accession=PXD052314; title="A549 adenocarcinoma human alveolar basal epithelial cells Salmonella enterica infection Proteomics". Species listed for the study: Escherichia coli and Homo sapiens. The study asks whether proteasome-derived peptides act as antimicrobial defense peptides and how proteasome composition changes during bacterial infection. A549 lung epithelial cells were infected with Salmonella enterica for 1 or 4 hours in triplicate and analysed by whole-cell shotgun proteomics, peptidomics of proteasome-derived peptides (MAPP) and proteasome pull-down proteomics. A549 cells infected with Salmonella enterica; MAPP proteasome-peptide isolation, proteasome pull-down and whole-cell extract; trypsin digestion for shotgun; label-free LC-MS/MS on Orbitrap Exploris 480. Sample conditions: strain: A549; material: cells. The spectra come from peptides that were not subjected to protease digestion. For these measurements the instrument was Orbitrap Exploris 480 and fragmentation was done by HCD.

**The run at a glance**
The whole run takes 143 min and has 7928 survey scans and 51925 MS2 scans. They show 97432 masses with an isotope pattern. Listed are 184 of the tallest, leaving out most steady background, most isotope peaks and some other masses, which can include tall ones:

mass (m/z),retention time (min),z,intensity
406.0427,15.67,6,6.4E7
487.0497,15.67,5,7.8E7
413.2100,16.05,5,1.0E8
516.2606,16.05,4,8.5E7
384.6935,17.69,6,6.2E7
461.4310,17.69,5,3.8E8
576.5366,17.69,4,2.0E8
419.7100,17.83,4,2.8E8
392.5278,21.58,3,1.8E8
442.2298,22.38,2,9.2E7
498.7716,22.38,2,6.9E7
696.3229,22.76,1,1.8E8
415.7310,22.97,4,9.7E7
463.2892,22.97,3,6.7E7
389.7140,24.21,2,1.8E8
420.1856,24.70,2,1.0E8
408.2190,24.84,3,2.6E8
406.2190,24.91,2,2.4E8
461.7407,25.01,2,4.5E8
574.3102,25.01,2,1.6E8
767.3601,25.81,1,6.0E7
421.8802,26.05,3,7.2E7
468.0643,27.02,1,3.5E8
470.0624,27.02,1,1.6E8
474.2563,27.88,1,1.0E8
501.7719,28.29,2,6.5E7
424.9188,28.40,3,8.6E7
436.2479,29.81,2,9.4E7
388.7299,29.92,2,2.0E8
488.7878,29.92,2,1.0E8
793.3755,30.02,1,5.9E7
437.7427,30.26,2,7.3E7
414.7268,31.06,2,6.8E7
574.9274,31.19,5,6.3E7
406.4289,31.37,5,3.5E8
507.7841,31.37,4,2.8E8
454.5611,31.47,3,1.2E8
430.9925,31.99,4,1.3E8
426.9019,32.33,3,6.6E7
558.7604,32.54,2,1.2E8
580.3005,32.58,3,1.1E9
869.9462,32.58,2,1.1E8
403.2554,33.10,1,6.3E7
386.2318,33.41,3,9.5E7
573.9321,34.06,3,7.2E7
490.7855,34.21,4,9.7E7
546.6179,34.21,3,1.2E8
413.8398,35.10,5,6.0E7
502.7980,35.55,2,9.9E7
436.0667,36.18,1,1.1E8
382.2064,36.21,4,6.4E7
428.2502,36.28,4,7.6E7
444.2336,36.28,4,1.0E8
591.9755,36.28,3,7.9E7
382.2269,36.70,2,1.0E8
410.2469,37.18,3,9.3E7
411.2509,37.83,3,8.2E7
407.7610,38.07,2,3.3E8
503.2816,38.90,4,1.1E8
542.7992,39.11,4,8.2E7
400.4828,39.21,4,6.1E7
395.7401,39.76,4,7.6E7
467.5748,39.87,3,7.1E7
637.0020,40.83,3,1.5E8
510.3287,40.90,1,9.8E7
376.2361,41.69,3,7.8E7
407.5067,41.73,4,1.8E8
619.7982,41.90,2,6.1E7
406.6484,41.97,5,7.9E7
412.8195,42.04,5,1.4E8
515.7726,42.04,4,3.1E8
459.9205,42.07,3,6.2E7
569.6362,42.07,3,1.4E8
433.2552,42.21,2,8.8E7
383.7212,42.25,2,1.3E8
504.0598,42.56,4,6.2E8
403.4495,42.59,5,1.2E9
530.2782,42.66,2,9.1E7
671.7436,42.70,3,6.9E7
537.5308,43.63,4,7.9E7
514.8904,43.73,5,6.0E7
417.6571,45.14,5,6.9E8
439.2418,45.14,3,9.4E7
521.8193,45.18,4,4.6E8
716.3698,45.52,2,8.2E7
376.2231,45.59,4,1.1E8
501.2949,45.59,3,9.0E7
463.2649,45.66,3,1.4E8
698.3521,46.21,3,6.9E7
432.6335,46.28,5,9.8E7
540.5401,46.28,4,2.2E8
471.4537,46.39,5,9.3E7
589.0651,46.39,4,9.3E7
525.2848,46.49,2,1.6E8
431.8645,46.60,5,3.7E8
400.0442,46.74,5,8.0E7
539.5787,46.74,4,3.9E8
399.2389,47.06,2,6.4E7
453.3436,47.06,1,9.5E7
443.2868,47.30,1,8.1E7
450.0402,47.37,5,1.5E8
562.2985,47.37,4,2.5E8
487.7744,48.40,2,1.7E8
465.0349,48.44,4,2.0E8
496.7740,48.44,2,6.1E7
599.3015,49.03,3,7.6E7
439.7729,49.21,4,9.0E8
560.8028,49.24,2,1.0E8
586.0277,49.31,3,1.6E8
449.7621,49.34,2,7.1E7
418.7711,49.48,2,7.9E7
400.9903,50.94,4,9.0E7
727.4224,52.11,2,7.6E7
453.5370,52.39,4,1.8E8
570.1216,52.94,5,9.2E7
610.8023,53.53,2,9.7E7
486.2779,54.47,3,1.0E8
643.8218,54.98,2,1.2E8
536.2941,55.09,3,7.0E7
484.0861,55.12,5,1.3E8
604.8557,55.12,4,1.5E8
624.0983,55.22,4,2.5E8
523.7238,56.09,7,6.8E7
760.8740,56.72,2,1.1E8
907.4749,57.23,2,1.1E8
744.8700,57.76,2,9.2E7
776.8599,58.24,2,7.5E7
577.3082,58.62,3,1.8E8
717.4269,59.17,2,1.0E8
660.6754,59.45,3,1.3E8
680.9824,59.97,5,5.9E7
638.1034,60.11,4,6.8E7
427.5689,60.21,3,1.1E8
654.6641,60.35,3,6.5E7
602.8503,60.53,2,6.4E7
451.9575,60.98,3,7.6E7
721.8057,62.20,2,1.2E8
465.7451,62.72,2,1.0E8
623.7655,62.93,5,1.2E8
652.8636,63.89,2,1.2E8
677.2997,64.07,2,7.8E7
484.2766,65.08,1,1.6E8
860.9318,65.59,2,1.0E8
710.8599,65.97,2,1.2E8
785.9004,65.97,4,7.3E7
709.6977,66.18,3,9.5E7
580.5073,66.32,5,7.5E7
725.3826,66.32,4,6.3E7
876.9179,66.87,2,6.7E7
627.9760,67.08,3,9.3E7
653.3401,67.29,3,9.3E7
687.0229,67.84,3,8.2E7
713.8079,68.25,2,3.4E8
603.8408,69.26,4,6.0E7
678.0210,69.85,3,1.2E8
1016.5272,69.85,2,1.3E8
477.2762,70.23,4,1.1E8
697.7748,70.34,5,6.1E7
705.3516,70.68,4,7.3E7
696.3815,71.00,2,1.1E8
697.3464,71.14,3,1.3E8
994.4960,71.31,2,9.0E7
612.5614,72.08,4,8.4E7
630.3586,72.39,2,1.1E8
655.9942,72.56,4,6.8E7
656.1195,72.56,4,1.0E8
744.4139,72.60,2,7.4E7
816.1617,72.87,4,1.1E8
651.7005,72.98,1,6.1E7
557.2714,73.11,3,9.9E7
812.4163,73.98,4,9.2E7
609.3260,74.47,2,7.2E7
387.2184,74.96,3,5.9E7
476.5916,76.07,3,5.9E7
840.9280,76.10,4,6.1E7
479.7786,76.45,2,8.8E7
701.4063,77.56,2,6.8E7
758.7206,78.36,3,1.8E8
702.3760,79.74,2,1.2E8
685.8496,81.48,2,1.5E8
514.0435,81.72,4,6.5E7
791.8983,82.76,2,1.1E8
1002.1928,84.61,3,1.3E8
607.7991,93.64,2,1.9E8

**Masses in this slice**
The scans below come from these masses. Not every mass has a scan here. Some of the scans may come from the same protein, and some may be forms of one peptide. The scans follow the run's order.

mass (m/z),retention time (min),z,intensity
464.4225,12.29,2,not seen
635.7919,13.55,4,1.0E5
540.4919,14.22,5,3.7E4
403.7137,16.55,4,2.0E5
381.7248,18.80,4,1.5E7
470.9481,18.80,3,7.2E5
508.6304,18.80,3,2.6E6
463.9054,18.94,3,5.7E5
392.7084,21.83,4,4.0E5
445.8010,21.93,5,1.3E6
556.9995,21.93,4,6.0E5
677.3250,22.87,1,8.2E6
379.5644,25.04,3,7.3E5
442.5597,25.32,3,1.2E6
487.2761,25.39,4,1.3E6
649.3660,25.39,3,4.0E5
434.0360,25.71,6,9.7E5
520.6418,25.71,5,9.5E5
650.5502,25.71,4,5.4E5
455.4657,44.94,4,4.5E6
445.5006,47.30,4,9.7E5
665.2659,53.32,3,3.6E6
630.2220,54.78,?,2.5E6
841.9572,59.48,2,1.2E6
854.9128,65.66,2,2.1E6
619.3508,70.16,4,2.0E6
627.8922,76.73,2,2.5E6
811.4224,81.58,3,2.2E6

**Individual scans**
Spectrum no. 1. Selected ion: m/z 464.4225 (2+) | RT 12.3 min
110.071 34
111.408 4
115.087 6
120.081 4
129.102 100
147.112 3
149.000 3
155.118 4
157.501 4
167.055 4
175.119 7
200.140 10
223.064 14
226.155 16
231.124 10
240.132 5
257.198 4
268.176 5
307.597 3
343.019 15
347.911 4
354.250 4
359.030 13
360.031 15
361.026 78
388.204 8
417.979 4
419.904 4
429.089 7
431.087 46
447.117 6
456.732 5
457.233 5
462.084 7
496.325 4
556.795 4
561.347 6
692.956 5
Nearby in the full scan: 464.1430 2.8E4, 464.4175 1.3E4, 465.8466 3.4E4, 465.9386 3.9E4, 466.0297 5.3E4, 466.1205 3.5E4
Candidate peptides: unidentified

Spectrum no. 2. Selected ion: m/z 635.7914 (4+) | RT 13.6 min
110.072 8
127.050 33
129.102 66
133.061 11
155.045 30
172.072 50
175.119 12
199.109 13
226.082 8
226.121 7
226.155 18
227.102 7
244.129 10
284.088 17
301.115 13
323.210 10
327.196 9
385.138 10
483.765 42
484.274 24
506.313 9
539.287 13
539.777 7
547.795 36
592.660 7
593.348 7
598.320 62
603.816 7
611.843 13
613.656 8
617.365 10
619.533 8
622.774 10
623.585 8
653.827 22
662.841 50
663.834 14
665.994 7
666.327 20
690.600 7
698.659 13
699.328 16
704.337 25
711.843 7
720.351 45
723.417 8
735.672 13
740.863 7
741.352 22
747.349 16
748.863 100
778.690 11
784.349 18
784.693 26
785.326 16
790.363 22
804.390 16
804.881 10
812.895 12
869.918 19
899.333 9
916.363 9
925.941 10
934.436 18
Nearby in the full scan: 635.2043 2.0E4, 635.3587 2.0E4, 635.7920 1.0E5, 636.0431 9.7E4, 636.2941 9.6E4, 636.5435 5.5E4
Candidate peptides:
- GNEEDKENQGDETQGQQPPQRR, 99%
Protein: Y-box-binding protein 1 (YBX1, P67809)
Peak labels:
b2-NH3 155.045
b2 172.072
y1 175.119
int. QP 226.121
int. DK 244.129
b3-NH3 284.088
b3 301.115
y5 2+ 327.196
y8 2+ 483.765
y9-NH3 2+ 539.287
y9 2+ 547.795
y10 2+ 598.320
y11 2+ 662.841
y17 3+ 665.994
y18 3+ 704.337
y12-NH3 2+ 711.843
y12 2+ 720.351
y19 3+ 747.349
y13 2+ 748.863
y20 3+ 790.363
y14 2+ 812.895
y15 2+ 869.918
b8-NH3 899.333
b8 916.363
y16 2+ 934.436

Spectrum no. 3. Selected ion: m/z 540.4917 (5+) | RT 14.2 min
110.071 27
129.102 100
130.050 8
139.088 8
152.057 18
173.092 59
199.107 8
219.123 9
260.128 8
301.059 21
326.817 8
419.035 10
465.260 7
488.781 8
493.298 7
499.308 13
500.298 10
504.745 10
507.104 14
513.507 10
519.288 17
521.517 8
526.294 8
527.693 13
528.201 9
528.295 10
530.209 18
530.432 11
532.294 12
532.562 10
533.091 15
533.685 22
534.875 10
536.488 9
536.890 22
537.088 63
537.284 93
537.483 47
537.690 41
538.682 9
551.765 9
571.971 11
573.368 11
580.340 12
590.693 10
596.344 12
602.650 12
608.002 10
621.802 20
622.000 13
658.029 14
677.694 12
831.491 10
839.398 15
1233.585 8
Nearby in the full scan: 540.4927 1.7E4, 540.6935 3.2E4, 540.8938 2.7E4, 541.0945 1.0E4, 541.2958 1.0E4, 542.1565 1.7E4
Candidate peptides: unknown

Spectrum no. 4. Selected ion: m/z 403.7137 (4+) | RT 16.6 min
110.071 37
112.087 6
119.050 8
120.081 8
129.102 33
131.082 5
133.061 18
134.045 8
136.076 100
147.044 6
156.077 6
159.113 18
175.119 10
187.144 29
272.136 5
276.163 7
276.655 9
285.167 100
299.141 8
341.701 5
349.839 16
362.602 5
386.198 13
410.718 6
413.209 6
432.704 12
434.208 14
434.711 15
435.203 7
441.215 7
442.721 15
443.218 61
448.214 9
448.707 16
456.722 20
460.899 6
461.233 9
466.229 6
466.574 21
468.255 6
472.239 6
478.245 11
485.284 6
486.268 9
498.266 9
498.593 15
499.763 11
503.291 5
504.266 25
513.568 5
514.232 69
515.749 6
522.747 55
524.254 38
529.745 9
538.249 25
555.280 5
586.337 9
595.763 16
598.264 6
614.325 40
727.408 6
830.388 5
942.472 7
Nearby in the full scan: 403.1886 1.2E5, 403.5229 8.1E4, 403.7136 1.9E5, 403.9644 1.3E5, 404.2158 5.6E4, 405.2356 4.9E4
Candidate peptides:
- TLRDQINSDHRTR, 98%
Protein: Splicing factor 3A subunit 3 (SF3A3, Q12874)
Peak labels:
immonium H 110.071
immonium R-NH3 112.087
y1 175.119
a2 187.144
y2 276.163
y4-NH3 2+ 276.655
y4 2+ 285.167
y6 2+ 386.198
y7-H2O 2+ 434.208
y7-NH3 2+ 434.711
y7 2+ 443.218
y11 3+ 466.574
b4-H2O 468.255
b4 486.268
y8 2+ 499.763
y12 3+ 504.266
y9-NH3 2+ 555.280
b5 614.325
b6 727.408

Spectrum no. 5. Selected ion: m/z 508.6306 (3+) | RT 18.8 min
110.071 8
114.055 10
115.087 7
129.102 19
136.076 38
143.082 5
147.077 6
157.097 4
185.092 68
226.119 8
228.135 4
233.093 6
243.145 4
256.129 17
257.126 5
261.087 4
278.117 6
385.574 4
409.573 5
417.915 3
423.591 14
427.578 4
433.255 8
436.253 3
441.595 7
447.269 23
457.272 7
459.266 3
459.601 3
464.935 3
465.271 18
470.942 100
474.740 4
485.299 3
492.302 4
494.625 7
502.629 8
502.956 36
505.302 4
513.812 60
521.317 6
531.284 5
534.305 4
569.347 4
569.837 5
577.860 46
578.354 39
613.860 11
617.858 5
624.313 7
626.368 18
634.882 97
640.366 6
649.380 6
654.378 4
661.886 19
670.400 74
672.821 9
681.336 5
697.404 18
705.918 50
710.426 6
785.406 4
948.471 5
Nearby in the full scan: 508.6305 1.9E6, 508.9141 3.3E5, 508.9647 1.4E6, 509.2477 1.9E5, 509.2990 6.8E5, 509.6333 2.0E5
Candidate peptides:
- [+42.0106]-AAANKGNKPRVRSI, 90%
Protein: Adipose-secreted signaling protein (ADISSP, Q9GZN8)
Peak labels:
b1 114.055
int. AA-CO 115.087
int. AA 143.082
a2 157.097
b2 185.092
a3 228.135
int. NK 243.145
b3 256.129
int. AAN 257.126
y11 3+ 423.591
y12 3+ 447.269
y4-NH3 457.272
y8 2+ 485.299
precursor-H2O 3+ 502.629
precursor-NH3 3+ 502.956
y9-NH3 2+ 505.302
y9 2+ 513.812
y10-NH3 2+ 569.347
y10 2+ 577.860
y11-NH3 2+ 626.368
y11 2+ 634.882
y12-NH3 2+ 661.886
y12 2+ 670.400
y13-NH3 2+ 697.404
y13 2+ 705.918
y6-NH3 710.426

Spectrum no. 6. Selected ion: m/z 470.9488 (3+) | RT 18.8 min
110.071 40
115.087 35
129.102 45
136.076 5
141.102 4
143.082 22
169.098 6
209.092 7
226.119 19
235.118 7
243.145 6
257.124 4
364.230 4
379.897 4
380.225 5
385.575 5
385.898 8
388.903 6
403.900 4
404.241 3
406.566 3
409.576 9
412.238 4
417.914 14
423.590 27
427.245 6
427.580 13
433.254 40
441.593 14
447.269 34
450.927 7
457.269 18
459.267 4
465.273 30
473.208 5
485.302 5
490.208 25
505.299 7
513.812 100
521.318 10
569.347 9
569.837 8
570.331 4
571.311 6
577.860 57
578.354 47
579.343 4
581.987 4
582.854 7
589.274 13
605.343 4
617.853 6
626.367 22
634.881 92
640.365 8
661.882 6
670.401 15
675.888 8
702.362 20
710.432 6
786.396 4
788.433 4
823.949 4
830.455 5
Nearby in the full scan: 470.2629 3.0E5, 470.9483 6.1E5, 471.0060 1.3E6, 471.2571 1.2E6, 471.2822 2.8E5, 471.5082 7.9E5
Compared with scan 5, this peptide measures about 113.05 Da lighter. Shared peaks include that scan's y8 2+, y9 2+, y10 2+, y11 2+, y11 3+, y12 2+ and y12 3+. Moved by the same mass: scan 5's b3 to 143.082 (b2 here).
Candidate peptides:
- AANKGNKPRVRSI, 98%
Protein: Adipose-secreted signaling protein (ADISSP, Q9GZN8)
Peak labels:
a2 115.087
b2 143.082
int. NK 243.145
b3 257.124
y6 2+ 364.230
y10 3+ 385.575
y11 3+ 423.590
y12 3+ 447.269
precursor-NH3 3+ 465.273
y8 2+ 485.302
y9-NH3 2+ 505.299
y9 2+ 513.812
y10-NH3 2+ 569.347
y10 2+ 577.860
y11-NH3 2+ 626.367
y11 2+ 634.881
b12 2+ 640.365
y12-NH3 2+ 661.882
y12 2+ 670.401
y6-NH3 710.432

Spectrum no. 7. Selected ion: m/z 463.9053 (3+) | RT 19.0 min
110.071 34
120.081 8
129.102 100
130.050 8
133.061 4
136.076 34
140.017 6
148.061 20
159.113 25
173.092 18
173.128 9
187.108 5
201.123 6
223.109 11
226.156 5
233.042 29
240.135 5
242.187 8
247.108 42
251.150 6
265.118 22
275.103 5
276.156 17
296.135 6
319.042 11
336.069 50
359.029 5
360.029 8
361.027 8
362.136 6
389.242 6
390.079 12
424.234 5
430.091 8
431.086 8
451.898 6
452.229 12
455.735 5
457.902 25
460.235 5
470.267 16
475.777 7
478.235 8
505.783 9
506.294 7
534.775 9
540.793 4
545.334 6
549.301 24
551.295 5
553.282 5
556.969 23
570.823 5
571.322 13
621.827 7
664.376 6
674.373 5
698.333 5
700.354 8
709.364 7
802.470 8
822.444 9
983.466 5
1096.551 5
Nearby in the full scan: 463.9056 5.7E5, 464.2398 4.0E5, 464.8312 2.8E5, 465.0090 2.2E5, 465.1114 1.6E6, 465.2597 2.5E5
Candidate peptides:
- EYSAHKEGVLKE, 99%
Protein: Adipose-secreted signaling protein (ADISSP, Q9GZN8)
Peak labels:
immonium H 110.071
y1-H2O 130.050
immonium Y 136.076
y1 148.061
a2 265.118
b2-H2O 275.103
y2 276.156
int. SAH 296.135
b3-H2O 362.136
y3 389.242
int. SAHK 424.234
int. HKEG 452.229
precursor-H2O 3+ 457.902
y8 2+ 470.267
y9 2+ 505.783
y10-NH3 2+ 540.793
y5 545.334
y10 2+ 549.301
b11 2+ 621.827
y6 674.373
b6-H2O 698.333
y7 802.470
b9-H2O 983.466
b10-H2O 1096.551

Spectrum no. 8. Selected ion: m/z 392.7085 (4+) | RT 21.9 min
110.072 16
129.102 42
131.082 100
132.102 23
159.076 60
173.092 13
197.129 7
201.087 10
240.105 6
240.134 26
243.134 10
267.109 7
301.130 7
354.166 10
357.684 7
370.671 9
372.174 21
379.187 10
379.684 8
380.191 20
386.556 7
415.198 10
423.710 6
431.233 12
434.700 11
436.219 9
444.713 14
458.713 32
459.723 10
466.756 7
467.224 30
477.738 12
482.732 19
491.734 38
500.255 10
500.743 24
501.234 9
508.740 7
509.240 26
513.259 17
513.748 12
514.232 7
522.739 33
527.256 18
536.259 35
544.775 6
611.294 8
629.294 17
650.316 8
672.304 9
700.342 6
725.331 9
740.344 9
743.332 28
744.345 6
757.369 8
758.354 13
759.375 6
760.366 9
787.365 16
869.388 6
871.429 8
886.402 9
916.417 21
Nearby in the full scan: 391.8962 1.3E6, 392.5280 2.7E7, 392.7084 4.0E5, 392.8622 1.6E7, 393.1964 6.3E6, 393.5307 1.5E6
Candidate peptides: none found

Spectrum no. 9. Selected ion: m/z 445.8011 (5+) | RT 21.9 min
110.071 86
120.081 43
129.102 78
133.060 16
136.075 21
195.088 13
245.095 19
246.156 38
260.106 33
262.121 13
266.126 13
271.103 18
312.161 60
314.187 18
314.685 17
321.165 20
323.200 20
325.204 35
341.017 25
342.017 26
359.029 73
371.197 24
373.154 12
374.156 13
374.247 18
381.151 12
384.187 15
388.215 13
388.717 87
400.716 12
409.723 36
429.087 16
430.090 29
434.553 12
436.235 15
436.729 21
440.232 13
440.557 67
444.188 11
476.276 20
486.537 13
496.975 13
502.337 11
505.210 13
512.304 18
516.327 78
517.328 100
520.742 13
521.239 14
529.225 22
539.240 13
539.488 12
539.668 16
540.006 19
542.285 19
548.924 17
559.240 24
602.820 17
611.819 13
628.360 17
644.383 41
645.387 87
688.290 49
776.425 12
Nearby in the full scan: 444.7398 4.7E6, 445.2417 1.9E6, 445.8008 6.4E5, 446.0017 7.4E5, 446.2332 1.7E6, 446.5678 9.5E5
Candidate peptides:
- AGHDAEGSHSHVHFDEKLHD, 90%
Protein: Adipose-secreted signaling protein (ADISSP, Q9GZN8)
Peak labels:
immonium H 110.071
immonium F 120.081
b3 266.126
y2 271.103
y5-H2O 2+ 312.161
y5 2+ 321.165
b4 381.151
y3 384.187
y8 2+ 520.742
y8 2+ M+1 521.239
y14 3+ 548.924

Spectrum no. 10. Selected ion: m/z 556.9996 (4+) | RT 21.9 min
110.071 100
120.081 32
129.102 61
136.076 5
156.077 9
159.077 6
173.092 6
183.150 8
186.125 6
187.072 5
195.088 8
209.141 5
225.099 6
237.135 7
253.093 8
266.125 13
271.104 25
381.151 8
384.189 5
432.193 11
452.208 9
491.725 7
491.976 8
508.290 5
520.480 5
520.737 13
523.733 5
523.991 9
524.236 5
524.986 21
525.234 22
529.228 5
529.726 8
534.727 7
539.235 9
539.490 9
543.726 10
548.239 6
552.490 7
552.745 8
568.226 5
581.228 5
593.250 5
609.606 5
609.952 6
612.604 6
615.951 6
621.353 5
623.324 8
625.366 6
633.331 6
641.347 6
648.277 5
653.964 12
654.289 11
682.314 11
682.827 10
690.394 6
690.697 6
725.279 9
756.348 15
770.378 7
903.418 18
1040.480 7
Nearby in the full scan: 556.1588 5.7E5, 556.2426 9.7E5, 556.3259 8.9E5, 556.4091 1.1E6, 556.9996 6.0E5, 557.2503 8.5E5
The same neutral mass as scan 9, at another charge and at about the same time. Recurring here: scan 9's b3, b4, y2, y3 and y8 2+.
Candidate peptides:
- AGHDAEGSHSHVHFDEKLHD, 99%
Protein: Adipose-secreted signaling protein (ADISSP, Q9GZN8)
Peak labels:
immonium H 110.071
immonium F 120.081
int. DA-CO 159.077
int. DA 187.072
int. GH 195.088
int. HV-CO 209.141
int. SH 225.099
int. HV 237.135
y2-H2O 253.093
b3 266.125
y2 271.104
b4 381.151
y3 384.189
y7 2+ 452.208
int. EKLH 508.290
y8 2+ 520.737
y18 4+ 524.986
y18 4+ M+1 525.234
y19 4+ 539.235
y19 4+ M+1 539.490
b11 2+ 543.726
precursor-H2O 4+ 552.490
precursor-NH3 4+ 552.745
b6 581.228
b12 2+ 593.250
y5-H2O 623.324
y17 3+ 653.964
y11 2+ 682.314
b8 725.279
y6 756.348
y7 903.418
y8 1040.480

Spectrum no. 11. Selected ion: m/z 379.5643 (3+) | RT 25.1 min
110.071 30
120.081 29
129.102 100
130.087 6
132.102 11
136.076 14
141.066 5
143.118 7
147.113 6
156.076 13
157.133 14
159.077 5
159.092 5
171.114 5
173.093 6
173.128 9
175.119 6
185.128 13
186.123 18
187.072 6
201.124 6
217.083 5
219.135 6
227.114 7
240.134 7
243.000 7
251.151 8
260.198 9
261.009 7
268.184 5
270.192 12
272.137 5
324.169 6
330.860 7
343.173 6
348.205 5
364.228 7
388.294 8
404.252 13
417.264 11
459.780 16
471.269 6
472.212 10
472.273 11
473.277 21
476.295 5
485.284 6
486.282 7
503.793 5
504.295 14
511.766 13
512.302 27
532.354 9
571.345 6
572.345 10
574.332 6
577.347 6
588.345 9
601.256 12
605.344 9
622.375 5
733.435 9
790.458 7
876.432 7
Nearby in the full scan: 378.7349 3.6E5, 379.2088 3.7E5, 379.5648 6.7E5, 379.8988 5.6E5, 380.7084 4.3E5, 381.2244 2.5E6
Candidate peptides:
- RLFSTKGKSL, 99%
Protein: Splicing factor 3A subunit 3 (SF3A3, Q12874)
Peak labels:
immonium F 120.081
y1 132.102
y2-H2O 201.124
y2 219.135
b2 270.192
y4 404.252
b3 417.264
b8 2+ 459.780
b4-H2O 486.282
b4 504.295
y5 532.354
a5 577.347
b5 605.344
b6 733.435
b7 790.458

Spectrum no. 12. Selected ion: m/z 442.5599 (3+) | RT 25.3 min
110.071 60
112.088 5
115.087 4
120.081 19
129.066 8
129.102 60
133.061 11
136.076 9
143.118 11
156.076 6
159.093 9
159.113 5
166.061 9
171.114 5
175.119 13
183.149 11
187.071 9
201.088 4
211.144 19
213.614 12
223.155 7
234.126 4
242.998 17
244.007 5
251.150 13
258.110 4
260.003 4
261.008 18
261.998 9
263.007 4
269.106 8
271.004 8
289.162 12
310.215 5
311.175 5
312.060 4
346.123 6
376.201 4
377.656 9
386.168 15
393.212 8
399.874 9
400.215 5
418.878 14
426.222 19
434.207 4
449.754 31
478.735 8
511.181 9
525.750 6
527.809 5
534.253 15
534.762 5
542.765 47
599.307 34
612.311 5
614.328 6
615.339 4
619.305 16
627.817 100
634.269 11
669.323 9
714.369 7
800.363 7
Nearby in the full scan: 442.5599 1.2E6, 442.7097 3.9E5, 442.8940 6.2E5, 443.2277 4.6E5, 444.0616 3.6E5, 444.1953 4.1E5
Candidate peptides:
- AGLQRMGWHNR, 99%
Protein: Porphobilinogen deaminase (HMBS, P08397)
Peak labels:
immonium H 110.071
immonium R-NH3 112.088
b2 129.066
int. GL-CO 143.118
immonium W 159.093
int. GL 171.114
y1 175.119
y3 2+ 213.614
y2 289.162
y9 3+ 399.874
y10 3+ 418.878
y3 426.222
y7 2+ 478.735
y8-NH3 2+ 534.253
y8 2+ 542.765
y9 2+ 599.307
y10-NH3 2+ 619.305
y10 2+ 627.817
y5 669.323
b7 714.369
y6 800.363

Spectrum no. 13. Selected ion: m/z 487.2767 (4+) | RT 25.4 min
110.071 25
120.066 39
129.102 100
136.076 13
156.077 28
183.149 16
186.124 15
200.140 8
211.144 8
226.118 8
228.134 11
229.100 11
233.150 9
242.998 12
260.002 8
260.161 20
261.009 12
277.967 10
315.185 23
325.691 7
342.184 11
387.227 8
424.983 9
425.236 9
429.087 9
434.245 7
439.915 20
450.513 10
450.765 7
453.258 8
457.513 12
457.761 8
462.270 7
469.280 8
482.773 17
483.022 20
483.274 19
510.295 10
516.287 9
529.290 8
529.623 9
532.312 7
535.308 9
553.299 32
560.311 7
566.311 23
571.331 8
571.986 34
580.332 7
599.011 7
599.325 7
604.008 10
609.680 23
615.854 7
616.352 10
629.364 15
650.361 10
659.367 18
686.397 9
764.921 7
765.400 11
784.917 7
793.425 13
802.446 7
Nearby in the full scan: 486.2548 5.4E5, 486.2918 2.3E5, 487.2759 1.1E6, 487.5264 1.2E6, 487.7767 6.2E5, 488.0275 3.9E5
Candidate peptides:
- [+42.0106]-GDKGTRVFKKASPNGKLT, 99%
Protein: Beta-arrestin-1 (ARRB1, P49407)
Peak labels:
y1 120.066
y2 233.150
y6 2+ 315.185
b10 3+ 387.227
b12 3+ 439.915
precursor-H2O 4+ 482.773
precursor-NH3 4+ 483.022
precursor-NH3 4+ M+1 483.274
b9 2+ 516.287
b15 3+ 529.290
b15 3+ M+1 529.623
y5 532.312
y15 3+ 535.308
b10-H2O 2+ 571.331
b16 3+ 571.986
b10 2+ 580.332
b17 3+ 609.680
b11 2+ 615.854
y17 3+ 616.352
y6 629.364
b12-H2O 2+ 650.361
b12 2+ 659.367
b14 2+ 764.921
b15-NH3 2+ 784.917
b15 2+ 793.425

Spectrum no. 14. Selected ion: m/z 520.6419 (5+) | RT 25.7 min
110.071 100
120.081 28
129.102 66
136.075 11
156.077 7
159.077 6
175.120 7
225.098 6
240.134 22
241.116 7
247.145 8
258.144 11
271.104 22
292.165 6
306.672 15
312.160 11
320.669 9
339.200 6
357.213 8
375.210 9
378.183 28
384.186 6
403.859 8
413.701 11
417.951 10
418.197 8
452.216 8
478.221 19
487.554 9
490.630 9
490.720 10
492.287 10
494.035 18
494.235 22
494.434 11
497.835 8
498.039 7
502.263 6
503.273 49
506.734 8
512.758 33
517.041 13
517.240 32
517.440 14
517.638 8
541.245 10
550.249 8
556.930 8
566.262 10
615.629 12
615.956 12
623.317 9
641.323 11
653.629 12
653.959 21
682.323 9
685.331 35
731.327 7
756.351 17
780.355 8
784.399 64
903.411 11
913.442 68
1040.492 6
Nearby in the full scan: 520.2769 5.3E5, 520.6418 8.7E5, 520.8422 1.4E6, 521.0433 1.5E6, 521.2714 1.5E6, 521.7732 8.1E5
Relative to scan 10, the neutral mass is about 374.20 Da heavier. Shared peaks include that scan's y2, y3, y6, y7, y7 2+, y8, y11 2+ and y17 3+. Shifted by that mass, divided by the ion's charge: that scan's b12 2+ to 780.355 (b15 2+ here).
Candidate peptides:
- RFAAGHDAEGSHSHVHFDEKLHD, 99%
Protein: Adipose-secreted signaling protein (ADISSP, Q9GZN8)
Peak labels:
immonium H 110.071
immonium F 120.081
int. SH 225.098
y2 271.104
b6-NH3 2+ 312.160
b6 2+ 320.669
b3 375.210
b7 2+ 378.183
y3 384.186
b8 2+ 413.701
y7 2+ 452.216
b9 2+ 478.221
b14 3+ 487.554
b5 503.273
b10 2+ 506.734
precursor-H2O 5+ 517.041
precursor-NH3 5+ 517.240
precursor-NH3 5+ M+1 517.440
precursor-NH3 5+ M+2 517.638
b11-H2O 2+ 541.245
b11 2+ 550.249
b16 3+ 566.262
y5 641.323
b18 3+ 653.629
y17 3+ 653.959
y11 2+ 682.323
y6 756.351
b15 2+ 780.355
y7 903.411
y8 1040.492
Likely also present: KEVYFAER [z=2] - y1 175.120, b2 258.144, b3 357.213, y5 685.331, y6 784.399, y7 913.442

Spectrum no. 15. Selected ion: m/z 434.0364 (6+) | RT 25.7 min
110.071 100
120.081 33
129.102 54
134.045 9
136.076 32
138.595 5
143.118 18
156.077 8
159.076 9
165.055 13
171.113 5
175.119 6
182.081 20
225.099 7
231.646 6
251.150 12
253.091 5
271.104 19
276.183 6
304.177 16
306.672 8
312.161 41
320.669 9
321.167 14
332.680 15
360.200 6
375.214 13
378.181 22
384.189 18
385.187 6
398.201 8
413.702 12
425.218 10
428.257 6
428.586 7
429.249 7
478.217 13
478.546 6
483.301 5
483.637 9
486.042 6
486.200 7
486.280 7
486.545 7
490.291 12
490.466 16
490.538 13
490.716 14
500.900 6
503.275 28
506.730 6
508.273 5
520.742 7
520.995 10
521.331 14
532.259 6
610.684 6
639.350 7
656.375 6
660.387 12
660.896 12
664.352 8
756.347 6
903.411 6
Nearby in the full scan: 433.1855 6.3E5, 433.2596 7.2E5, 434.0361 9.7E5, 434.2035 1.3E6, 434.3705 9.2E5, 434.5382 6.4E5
Same neutral mass as scan 14, at another charge and at about the same time. Shared peaks include that scan's b7 2+, b8 2+, b9 2+, b10 2+, y2, y3, y6 and y7.
Candidate peptides:
- RFAAGHDAEGSHSHVHFDEKLHD, 99%
Protein: Adipose-secreted signaling protein (ADISSP, Q9GZN8)
Peak labels:
immonium H 110.071
immonium F 120.081
y1 134.045
int. SH 225.099
int. LH 251.150
y2-H2O 253.091
y2 271.104
a2 276.183
b2 304.177
b6-NH3 2+ 312.161
b6 2+ 320.669
y5 2+ 321.167
b3 375.214
b7 2+ 378.181
y3 384.189
b8 2+ 413.702
b9 2+ 478.217
y12 3+ 500.900
b5 503.275
b10 2+ 506.730
y8 2+ 520.742
y6 756.347
y7 903.411

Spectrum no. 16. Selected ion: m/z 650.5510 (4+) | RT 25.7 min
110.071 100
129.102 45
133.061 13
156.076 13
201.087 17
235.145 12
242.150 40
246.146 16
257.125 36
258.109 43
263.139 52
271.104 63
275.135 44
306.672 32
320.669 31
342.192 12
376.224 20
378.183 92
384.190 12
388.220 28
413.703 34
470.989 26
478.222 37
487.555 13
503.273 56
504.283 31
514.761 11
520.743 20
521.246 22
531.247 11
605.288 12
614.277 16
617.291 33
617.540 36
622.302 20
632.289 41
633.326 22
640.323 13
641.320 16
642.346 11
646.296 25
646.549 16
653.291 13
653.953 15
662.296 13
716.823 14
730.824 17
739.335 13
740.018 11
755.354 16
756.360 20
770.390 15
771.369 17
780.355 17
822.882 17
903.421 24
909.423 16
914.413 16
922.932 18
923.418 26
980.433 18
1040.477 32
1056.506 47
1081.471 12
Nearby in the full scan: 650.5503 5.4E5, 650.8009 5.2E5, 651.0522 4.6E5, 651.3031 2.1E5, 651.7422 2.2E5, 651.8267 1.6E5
The same neutral mass as scan 15, in a different charge state and at about the same time. Recurring here: that scan's b7 2+, b8 2+, b9 2+, y2, y3, y6, y7 and y8 2+.
Candidate peptides:
- RFAAGHDAEGSHSHVHFDEKLHD, 99%
Protein: Adipose-secreted signaling protein (ADISSP, Q9GZN8)
Peak labels:
immonium H 110.071
int. AE 201.087
int. AEG 258.109
y2 271.104
b6 2+ 320.669
b7 2+ 378.183
y3 384.190
b8 2+ 413.703
b9 2+ 478.222
b14 3+ 487.555
b5 503.273
y8 2+ 520.743
y8 2+ M+1 521.246
b6 640.323
y5 641.320
precursor-NH3 4+ 646.296
precursor-NH3 4+ M+1 646.549
b13-H2O 2+ 653.291
y17 3+ 653.953
b13 2+ 662.296
b14 2+ 730.824
b20 3+ 739.335
b7 755.354
y6 756.360
b15 2+ 780.355
y14 2+ 822.882
y7 903.421
y16-NH3 2+ 914.413
y16 2+ 922.932
y17 2+ 980.433
y8 1040.477
b11-H2O 1081.471

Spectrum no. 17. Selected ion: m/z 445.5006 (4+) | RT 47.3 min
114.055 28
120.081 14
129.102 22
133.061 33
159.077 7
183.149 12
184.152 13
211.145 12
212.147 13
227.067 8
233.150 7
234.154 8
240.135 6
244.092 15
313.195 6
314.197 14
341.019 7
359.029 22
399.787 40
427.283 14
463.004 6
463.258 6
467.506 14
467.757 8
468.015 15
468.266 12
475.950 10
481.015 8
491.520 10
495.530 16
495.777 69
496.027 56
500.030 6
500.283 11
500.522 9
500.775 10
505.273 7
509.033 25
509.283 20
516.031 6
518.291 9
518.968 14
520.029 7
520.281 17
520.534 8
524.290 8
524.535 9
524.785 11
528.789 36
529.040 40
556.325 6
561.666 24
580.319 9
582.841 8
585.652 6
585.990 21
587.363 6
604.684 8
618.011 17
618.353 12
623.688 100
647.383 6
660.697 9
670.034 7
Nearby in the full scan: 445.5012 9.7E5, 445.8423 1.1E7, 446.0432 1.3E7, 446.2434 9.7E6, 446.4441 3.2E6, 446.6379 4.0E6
Candidate peptides: no confident match

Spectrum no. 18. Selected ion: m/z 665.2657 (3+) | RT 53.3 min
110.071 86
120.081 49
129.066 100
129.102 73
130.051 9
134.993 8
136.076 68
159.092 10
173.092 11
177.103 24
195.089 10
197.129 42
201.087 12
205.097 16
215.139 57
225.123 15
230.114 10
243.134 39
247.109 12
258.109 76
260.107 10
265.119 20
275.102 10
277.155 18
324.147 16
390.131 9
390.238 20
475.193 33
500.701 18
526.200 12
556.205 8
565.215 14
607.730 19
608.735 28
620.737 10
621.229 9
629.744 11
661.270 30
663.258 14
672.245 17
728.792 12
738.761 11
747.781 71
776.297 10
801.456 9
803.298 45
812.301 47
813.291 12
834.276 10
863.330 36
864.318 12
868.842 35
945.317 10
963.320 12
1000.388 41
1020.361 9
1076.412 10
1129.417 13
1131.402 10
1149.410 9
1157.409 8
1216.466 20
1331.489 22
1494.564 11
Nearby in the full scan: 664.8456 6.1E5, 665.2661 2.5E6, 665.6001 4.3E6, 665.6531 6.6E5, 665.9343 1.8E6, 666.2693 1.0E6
Candidate peptides:
- GAELEYDSEHSDWHGFD, 99%
Protein: Adipose-secreted signaling protein (ADISSP, Q9GZN8)
Peak labels:
immonium H 110.071
immonium F 120.081
b2 129.066
immonium Y 136.076
immonium W 159.092
int. AE-CO 173.092
int. GF-CO 177.103
int. HG 195.089
int. AE 201.087
int. GF 205.097
int. EL-CO 215.139
int. EL-H2O 225.123
a3 230.114
int. EL 243.134
b3 258.109
int. WH 324.147
y4 475.193
y8 2+ 500.701
int. HSDW 526.200
y9 2+ 565.215
y10 2+ 608.735
y5 661.270
y12 2+ 747.781
y6 776.297
y13-H2O 2+ 803.298
y13 2+ 812.301
y7 863.330
y14 2+ 868.842
y8 1000.388
y9 1129.417
y10 1216.466
y11 1331.489
y12 1494.564

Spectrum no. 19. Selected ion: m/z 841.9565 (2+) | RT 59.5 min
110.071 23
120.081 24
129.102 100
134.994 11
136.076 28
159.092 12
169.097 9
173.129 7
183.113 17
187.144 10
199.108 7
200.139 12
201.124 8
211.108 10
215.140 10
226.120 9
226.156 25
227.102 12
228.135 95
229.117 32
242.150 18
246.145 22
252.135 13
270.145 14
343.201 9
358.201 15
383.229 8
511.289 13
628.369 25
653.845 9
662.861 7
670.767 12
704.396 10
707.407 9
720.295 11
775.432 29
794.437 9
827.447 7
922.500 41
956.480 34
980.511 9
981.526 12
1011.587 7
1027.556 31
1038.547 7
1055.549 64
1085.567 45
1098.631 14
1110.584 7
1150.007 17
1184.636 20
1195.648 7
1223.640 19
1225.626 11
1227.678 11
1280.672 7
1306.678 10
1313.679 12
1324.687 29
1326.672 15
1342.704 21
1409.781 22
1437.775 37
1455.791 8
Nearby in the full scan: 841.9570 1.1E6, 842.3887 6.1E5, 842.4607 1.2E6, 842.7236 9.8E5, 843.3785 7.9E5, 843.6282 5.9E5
Candidate peptides:
- LNIDESQRVPATLQV, 99%
Protein: Rho GTPase-activating protein 1 (ARHGAP1, Q07960)
Peak labels:
a2 200.139
b2-NH3 211.108
b2 228.135
y2-NH3 229.117
y2 246.145
int. PAT-H2O 252.135
int. PAT 270.145
int. TLQ 343.201
int. PATL 383.229
int. PATLQ 511.289
y6 628.369
b12-H2O 2+ 653.845
b8 956.480
y9 1011.587
a9 1027.556
b9 1055.549
y10 1098.631
a11 1195.648
b11 1223.640
y11 1227.678
b12-H2O 1306.678
b12 1324.687
y12 1342.704
a13 1409.781
b13 1437.775
y13 1455.791

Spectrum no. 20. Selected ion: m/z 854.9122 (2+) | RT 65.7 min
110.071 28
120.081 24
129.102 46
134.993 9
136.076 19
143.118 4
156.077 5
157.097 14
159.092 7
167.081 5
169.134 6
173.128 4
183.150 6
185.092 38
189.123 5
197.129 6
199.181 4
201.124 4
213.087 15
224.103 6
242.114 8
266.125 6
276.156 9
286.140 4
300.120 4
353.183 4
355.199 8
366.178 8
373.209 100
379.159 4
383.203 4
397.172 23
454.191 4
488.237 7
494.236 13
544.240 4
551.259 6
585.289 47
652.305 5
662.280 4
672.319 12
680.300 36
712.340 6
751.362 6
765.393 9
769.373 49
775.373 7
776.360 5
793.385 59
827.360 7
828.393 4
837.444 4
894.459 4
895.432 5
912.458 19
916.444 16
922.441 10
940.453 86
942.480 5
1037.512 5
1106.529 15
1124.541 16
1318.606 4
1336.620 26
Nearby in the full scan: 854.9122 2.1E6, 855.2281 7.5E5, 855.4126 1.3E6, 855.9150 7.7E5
Candidate peptides:
- LDHQGELFPSPDPSGL, 99%
Protein: Rho GTPase-activating protein 1 (ARHGAP1, Q07960)
Peak labels:
immonium H 110.071
immonium F 120.081
int. PS-CO 157.097
int. PS-H2O 167.081
int. PS 185.092
y2 189.123
a2 201.124
int. PD 213.087
int. PSG-H2O 224.103
int. PSG 242.114
int. HQ 266.125
y3 276.156
int. SPD 300.120
y4-H2O 355.199
b3 366.178
y4 373.209
int. PSPD 397.172
int. PDPSG 454.191
y5 488.237
b4 494.236
b5 551.259
y6 585.289
a6 652.305
y7 672.319
b6 680.300
y8-H2O 751.362
a7 765.393
y8 769.373
b7-H2O 775.373
b7-NH3 776.360
b7 793.385
a8 912.458
y9 916.444
b8-H2O 922.441
b8 940.453
b9 1037.512
b10-H2O 1106.529
b10 1124.541
b12-H2O 1318.606
b12 1336.620

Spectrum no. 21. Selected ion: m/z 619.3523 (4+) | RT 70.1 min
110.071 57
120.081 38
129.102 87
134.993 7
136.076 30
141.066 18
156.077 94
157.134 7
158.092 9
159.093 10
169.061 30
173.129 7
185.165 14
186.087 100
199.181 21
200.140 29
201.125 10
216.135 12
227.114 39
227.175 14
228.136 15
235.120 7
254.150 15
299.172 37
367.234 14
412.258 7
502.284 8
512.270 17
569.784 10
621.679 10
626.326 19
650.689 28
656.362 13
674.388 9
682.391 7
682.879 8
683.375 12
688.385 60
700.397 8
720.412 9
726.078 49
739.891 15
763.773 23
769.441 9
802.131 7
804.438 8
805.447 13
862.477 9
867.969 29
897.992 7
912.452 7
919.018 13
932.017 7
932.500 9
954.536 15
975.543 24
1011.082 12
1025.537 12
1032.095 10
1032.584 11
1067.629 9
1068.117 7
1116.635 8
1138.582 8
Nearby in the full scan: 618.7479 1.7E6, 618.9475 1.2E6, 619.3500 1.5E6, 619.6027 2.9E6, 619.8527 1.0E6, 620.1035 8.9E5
Candidate peptides:
- ANLLLSKGAKNILDVARQLNDAH, 99%
Protein: Porphobilinogen deaminase (HMBS, P08397)
Peak labels:
immonium H 110.071
y1 156.077
a2 158.092
b2-NH3 169.061
int. LS-CO 173.129
b2 186.087
int. LL-CO 199.181
int. AK 200.140
int. LS 201.125
int. SK 216.135
y2 227.114
int. LL 227.175
int. NL 228.136
b3 299.172
b4 412.258
y9 2+ 512.270
y10 2+ 569.784
y17 3+ 621.679
y11 2+ 626.326
y18 3+ 650.689
y19 3+ 688.385
y20 3+ 726.078
y13 2+ 739.891
y21 3+ 763.773
y16 2+ 867.969
y17 2+ 932.017

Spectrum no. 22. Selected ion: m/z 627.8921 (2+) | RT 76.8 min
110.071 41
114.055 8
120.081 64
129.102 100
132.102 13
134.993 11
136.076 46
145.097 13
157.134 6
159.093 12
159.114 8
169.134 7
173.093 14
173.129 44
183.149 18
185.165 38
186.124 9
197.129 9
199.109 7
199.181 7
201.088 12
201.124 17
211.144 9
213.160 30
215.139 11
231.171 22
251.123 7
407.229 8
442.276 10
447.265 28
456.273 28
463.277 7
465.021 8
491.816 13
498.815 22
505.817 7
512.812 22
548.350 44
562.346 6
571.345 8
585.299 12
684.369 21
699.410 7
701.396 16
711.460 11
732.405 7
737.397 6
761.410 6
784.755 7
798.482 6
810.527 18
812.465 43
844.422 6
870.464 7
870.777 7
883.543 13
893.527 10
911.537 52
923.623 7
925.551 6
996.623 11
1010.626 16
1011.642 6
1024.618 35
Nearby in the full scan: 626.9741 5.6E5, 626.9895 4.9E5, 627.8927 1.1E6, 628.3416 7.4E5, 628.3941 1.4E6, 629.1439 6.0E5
Candidate peptides:
- [+42.0106]-ASLDRVKVLVL, 99%
Protein: Rab-like protein 3 (RABL3, Q5HYI8)
Peak labels:
b1 114.055
y1 132.102
a2 173.093
b2 201.088
y2-H2O 213.160
y2 231.171
b8-H2O 2+ 447.265
b8 2+ 456.273
b9 2+ 512.812
b10 2+ 562.346
b5 585.299
b6 684.369
b7 812.465
a8 883.543
b8-H2O 893.527
b8 911.537
a9 996.623
b9 1024.618

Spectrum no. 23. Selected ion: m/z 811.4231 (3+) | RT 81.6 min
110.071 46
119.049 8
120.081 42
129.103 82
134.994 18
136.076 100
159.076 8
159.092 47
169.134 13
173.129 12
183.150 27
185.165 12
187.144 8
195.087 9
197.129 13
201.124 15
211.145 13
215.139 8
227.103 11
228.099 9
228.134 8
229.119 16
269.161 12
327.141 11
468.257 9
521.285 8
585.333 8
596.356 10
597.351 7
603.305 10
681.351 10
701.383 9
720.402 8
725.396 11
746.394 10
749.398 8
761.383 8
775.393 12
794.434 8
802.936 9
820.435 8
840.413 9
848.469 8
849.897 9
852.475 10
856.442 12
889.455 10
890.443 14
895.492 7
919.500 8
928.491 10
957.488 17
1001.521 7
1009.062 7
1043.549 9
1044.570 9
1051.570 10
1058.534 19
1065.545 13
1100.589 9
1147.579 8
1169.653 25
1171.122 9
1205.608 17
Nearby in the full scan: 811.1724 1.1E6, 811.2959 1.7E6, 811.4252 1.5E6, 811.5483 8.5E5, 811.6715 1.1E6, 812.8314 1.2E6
Candidate peptides: none found

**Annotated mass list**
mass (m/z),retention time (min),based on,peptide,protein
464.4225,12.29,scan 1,no label,-
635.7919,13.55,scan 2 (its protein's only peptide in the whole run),GNEEDKENQGDETQGQQPPQRR,YBX1 (rests on one peptide)
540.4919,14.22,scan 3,no label,-
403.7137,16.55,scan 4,TLRDQINSDHRTR,SF3A3
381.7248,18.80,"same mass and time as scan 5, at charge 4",[+42.0106]-AAANKGNKPRVRSI,ADISSP
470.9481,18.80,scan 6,AANKGNKPRVRSI,ADISSP
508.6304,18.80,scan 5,[+42.0106]-AAANKGNKPRVRSI,ADISSP
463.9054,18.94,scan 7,EYSAHKEGVLKE,ADISSP
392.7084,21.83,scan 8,no label,-
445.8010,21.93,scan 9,AGHDAEGSHSHVHFDEKLHD,ADISSP
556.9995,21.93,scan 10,AGHDAEGSHSHVHFDEKLHD,ADISSP
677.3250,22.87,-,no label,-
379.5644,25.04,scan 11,RLFSTKGKSL,SF3A3
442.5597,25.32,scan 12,AGLQRMGWHNR,HMBS
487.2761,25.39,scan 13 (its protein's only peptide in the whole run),[+42.0106]-GDKGTRVFKKASPNGKLT,ARRB1 (rests on one peptide)
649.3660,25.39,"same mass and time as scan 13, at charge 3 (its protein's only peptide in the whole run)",[+42.0106]-GDKGTRVFKKASPNGKLT,ARRB1 (rests on one peptide)
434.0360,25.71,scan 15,RFAAGHDAEGSHSHVHFDEKLHD,ADISSP
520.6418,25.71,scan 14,RFAAGHDAEGSHSHVHFDEKLHD,ADISSP
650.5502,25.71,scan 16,RFAAGHDAEGSHSHVHFDEKLHD,ADISSP
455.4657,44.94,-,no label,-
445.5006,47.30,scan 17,no label,-
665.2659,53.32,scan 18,GAELEYDSEHSDWHGFD,ADISSP
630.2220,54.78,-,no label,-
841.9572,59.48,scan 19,LNIDESQRVPATLQV,ARHGAP1
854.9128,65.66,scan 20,LDHQGELFPSPDPSGL,ARHGAP1
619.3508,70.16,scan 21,ANLLLSKGAKNILDVARQLNDAH,HMBS
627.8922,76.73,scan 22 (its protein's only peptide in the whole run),[+42.0106]-ASLDRVKVLVL,RABL3 (rests on one peptide)
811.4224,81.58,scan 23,no label,-

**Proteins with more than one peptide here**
- Scans 4 and 11: 2 peptides of Splicing factor 3A subunit 3 (SF3A3, Q12874). These scans cover residues 32-44 and 284-293 of its 501 residues.
- Scans 5, 6, 7, 9, 10, 14, 15, 16 and 18: 6 peptides of Adipose-secreted signaling protein (ADISSP, Q9GZN8). These scans cover residues 2-38, 107-118 and 158-174 of its 174 residues.
- Scans 12 and 21: 2 peptides of Porphobilinogen deaminase (HMBS, P08397). These scans cover residues 191-201 and 339-361 of its 361 residues.
- Scans 19 and 20: 2 peptides of Rho GTPase-activating protein 1 (ARHGAP1, Q07960). These scans cover residues 342-356 and 424-439 of its 439 residues.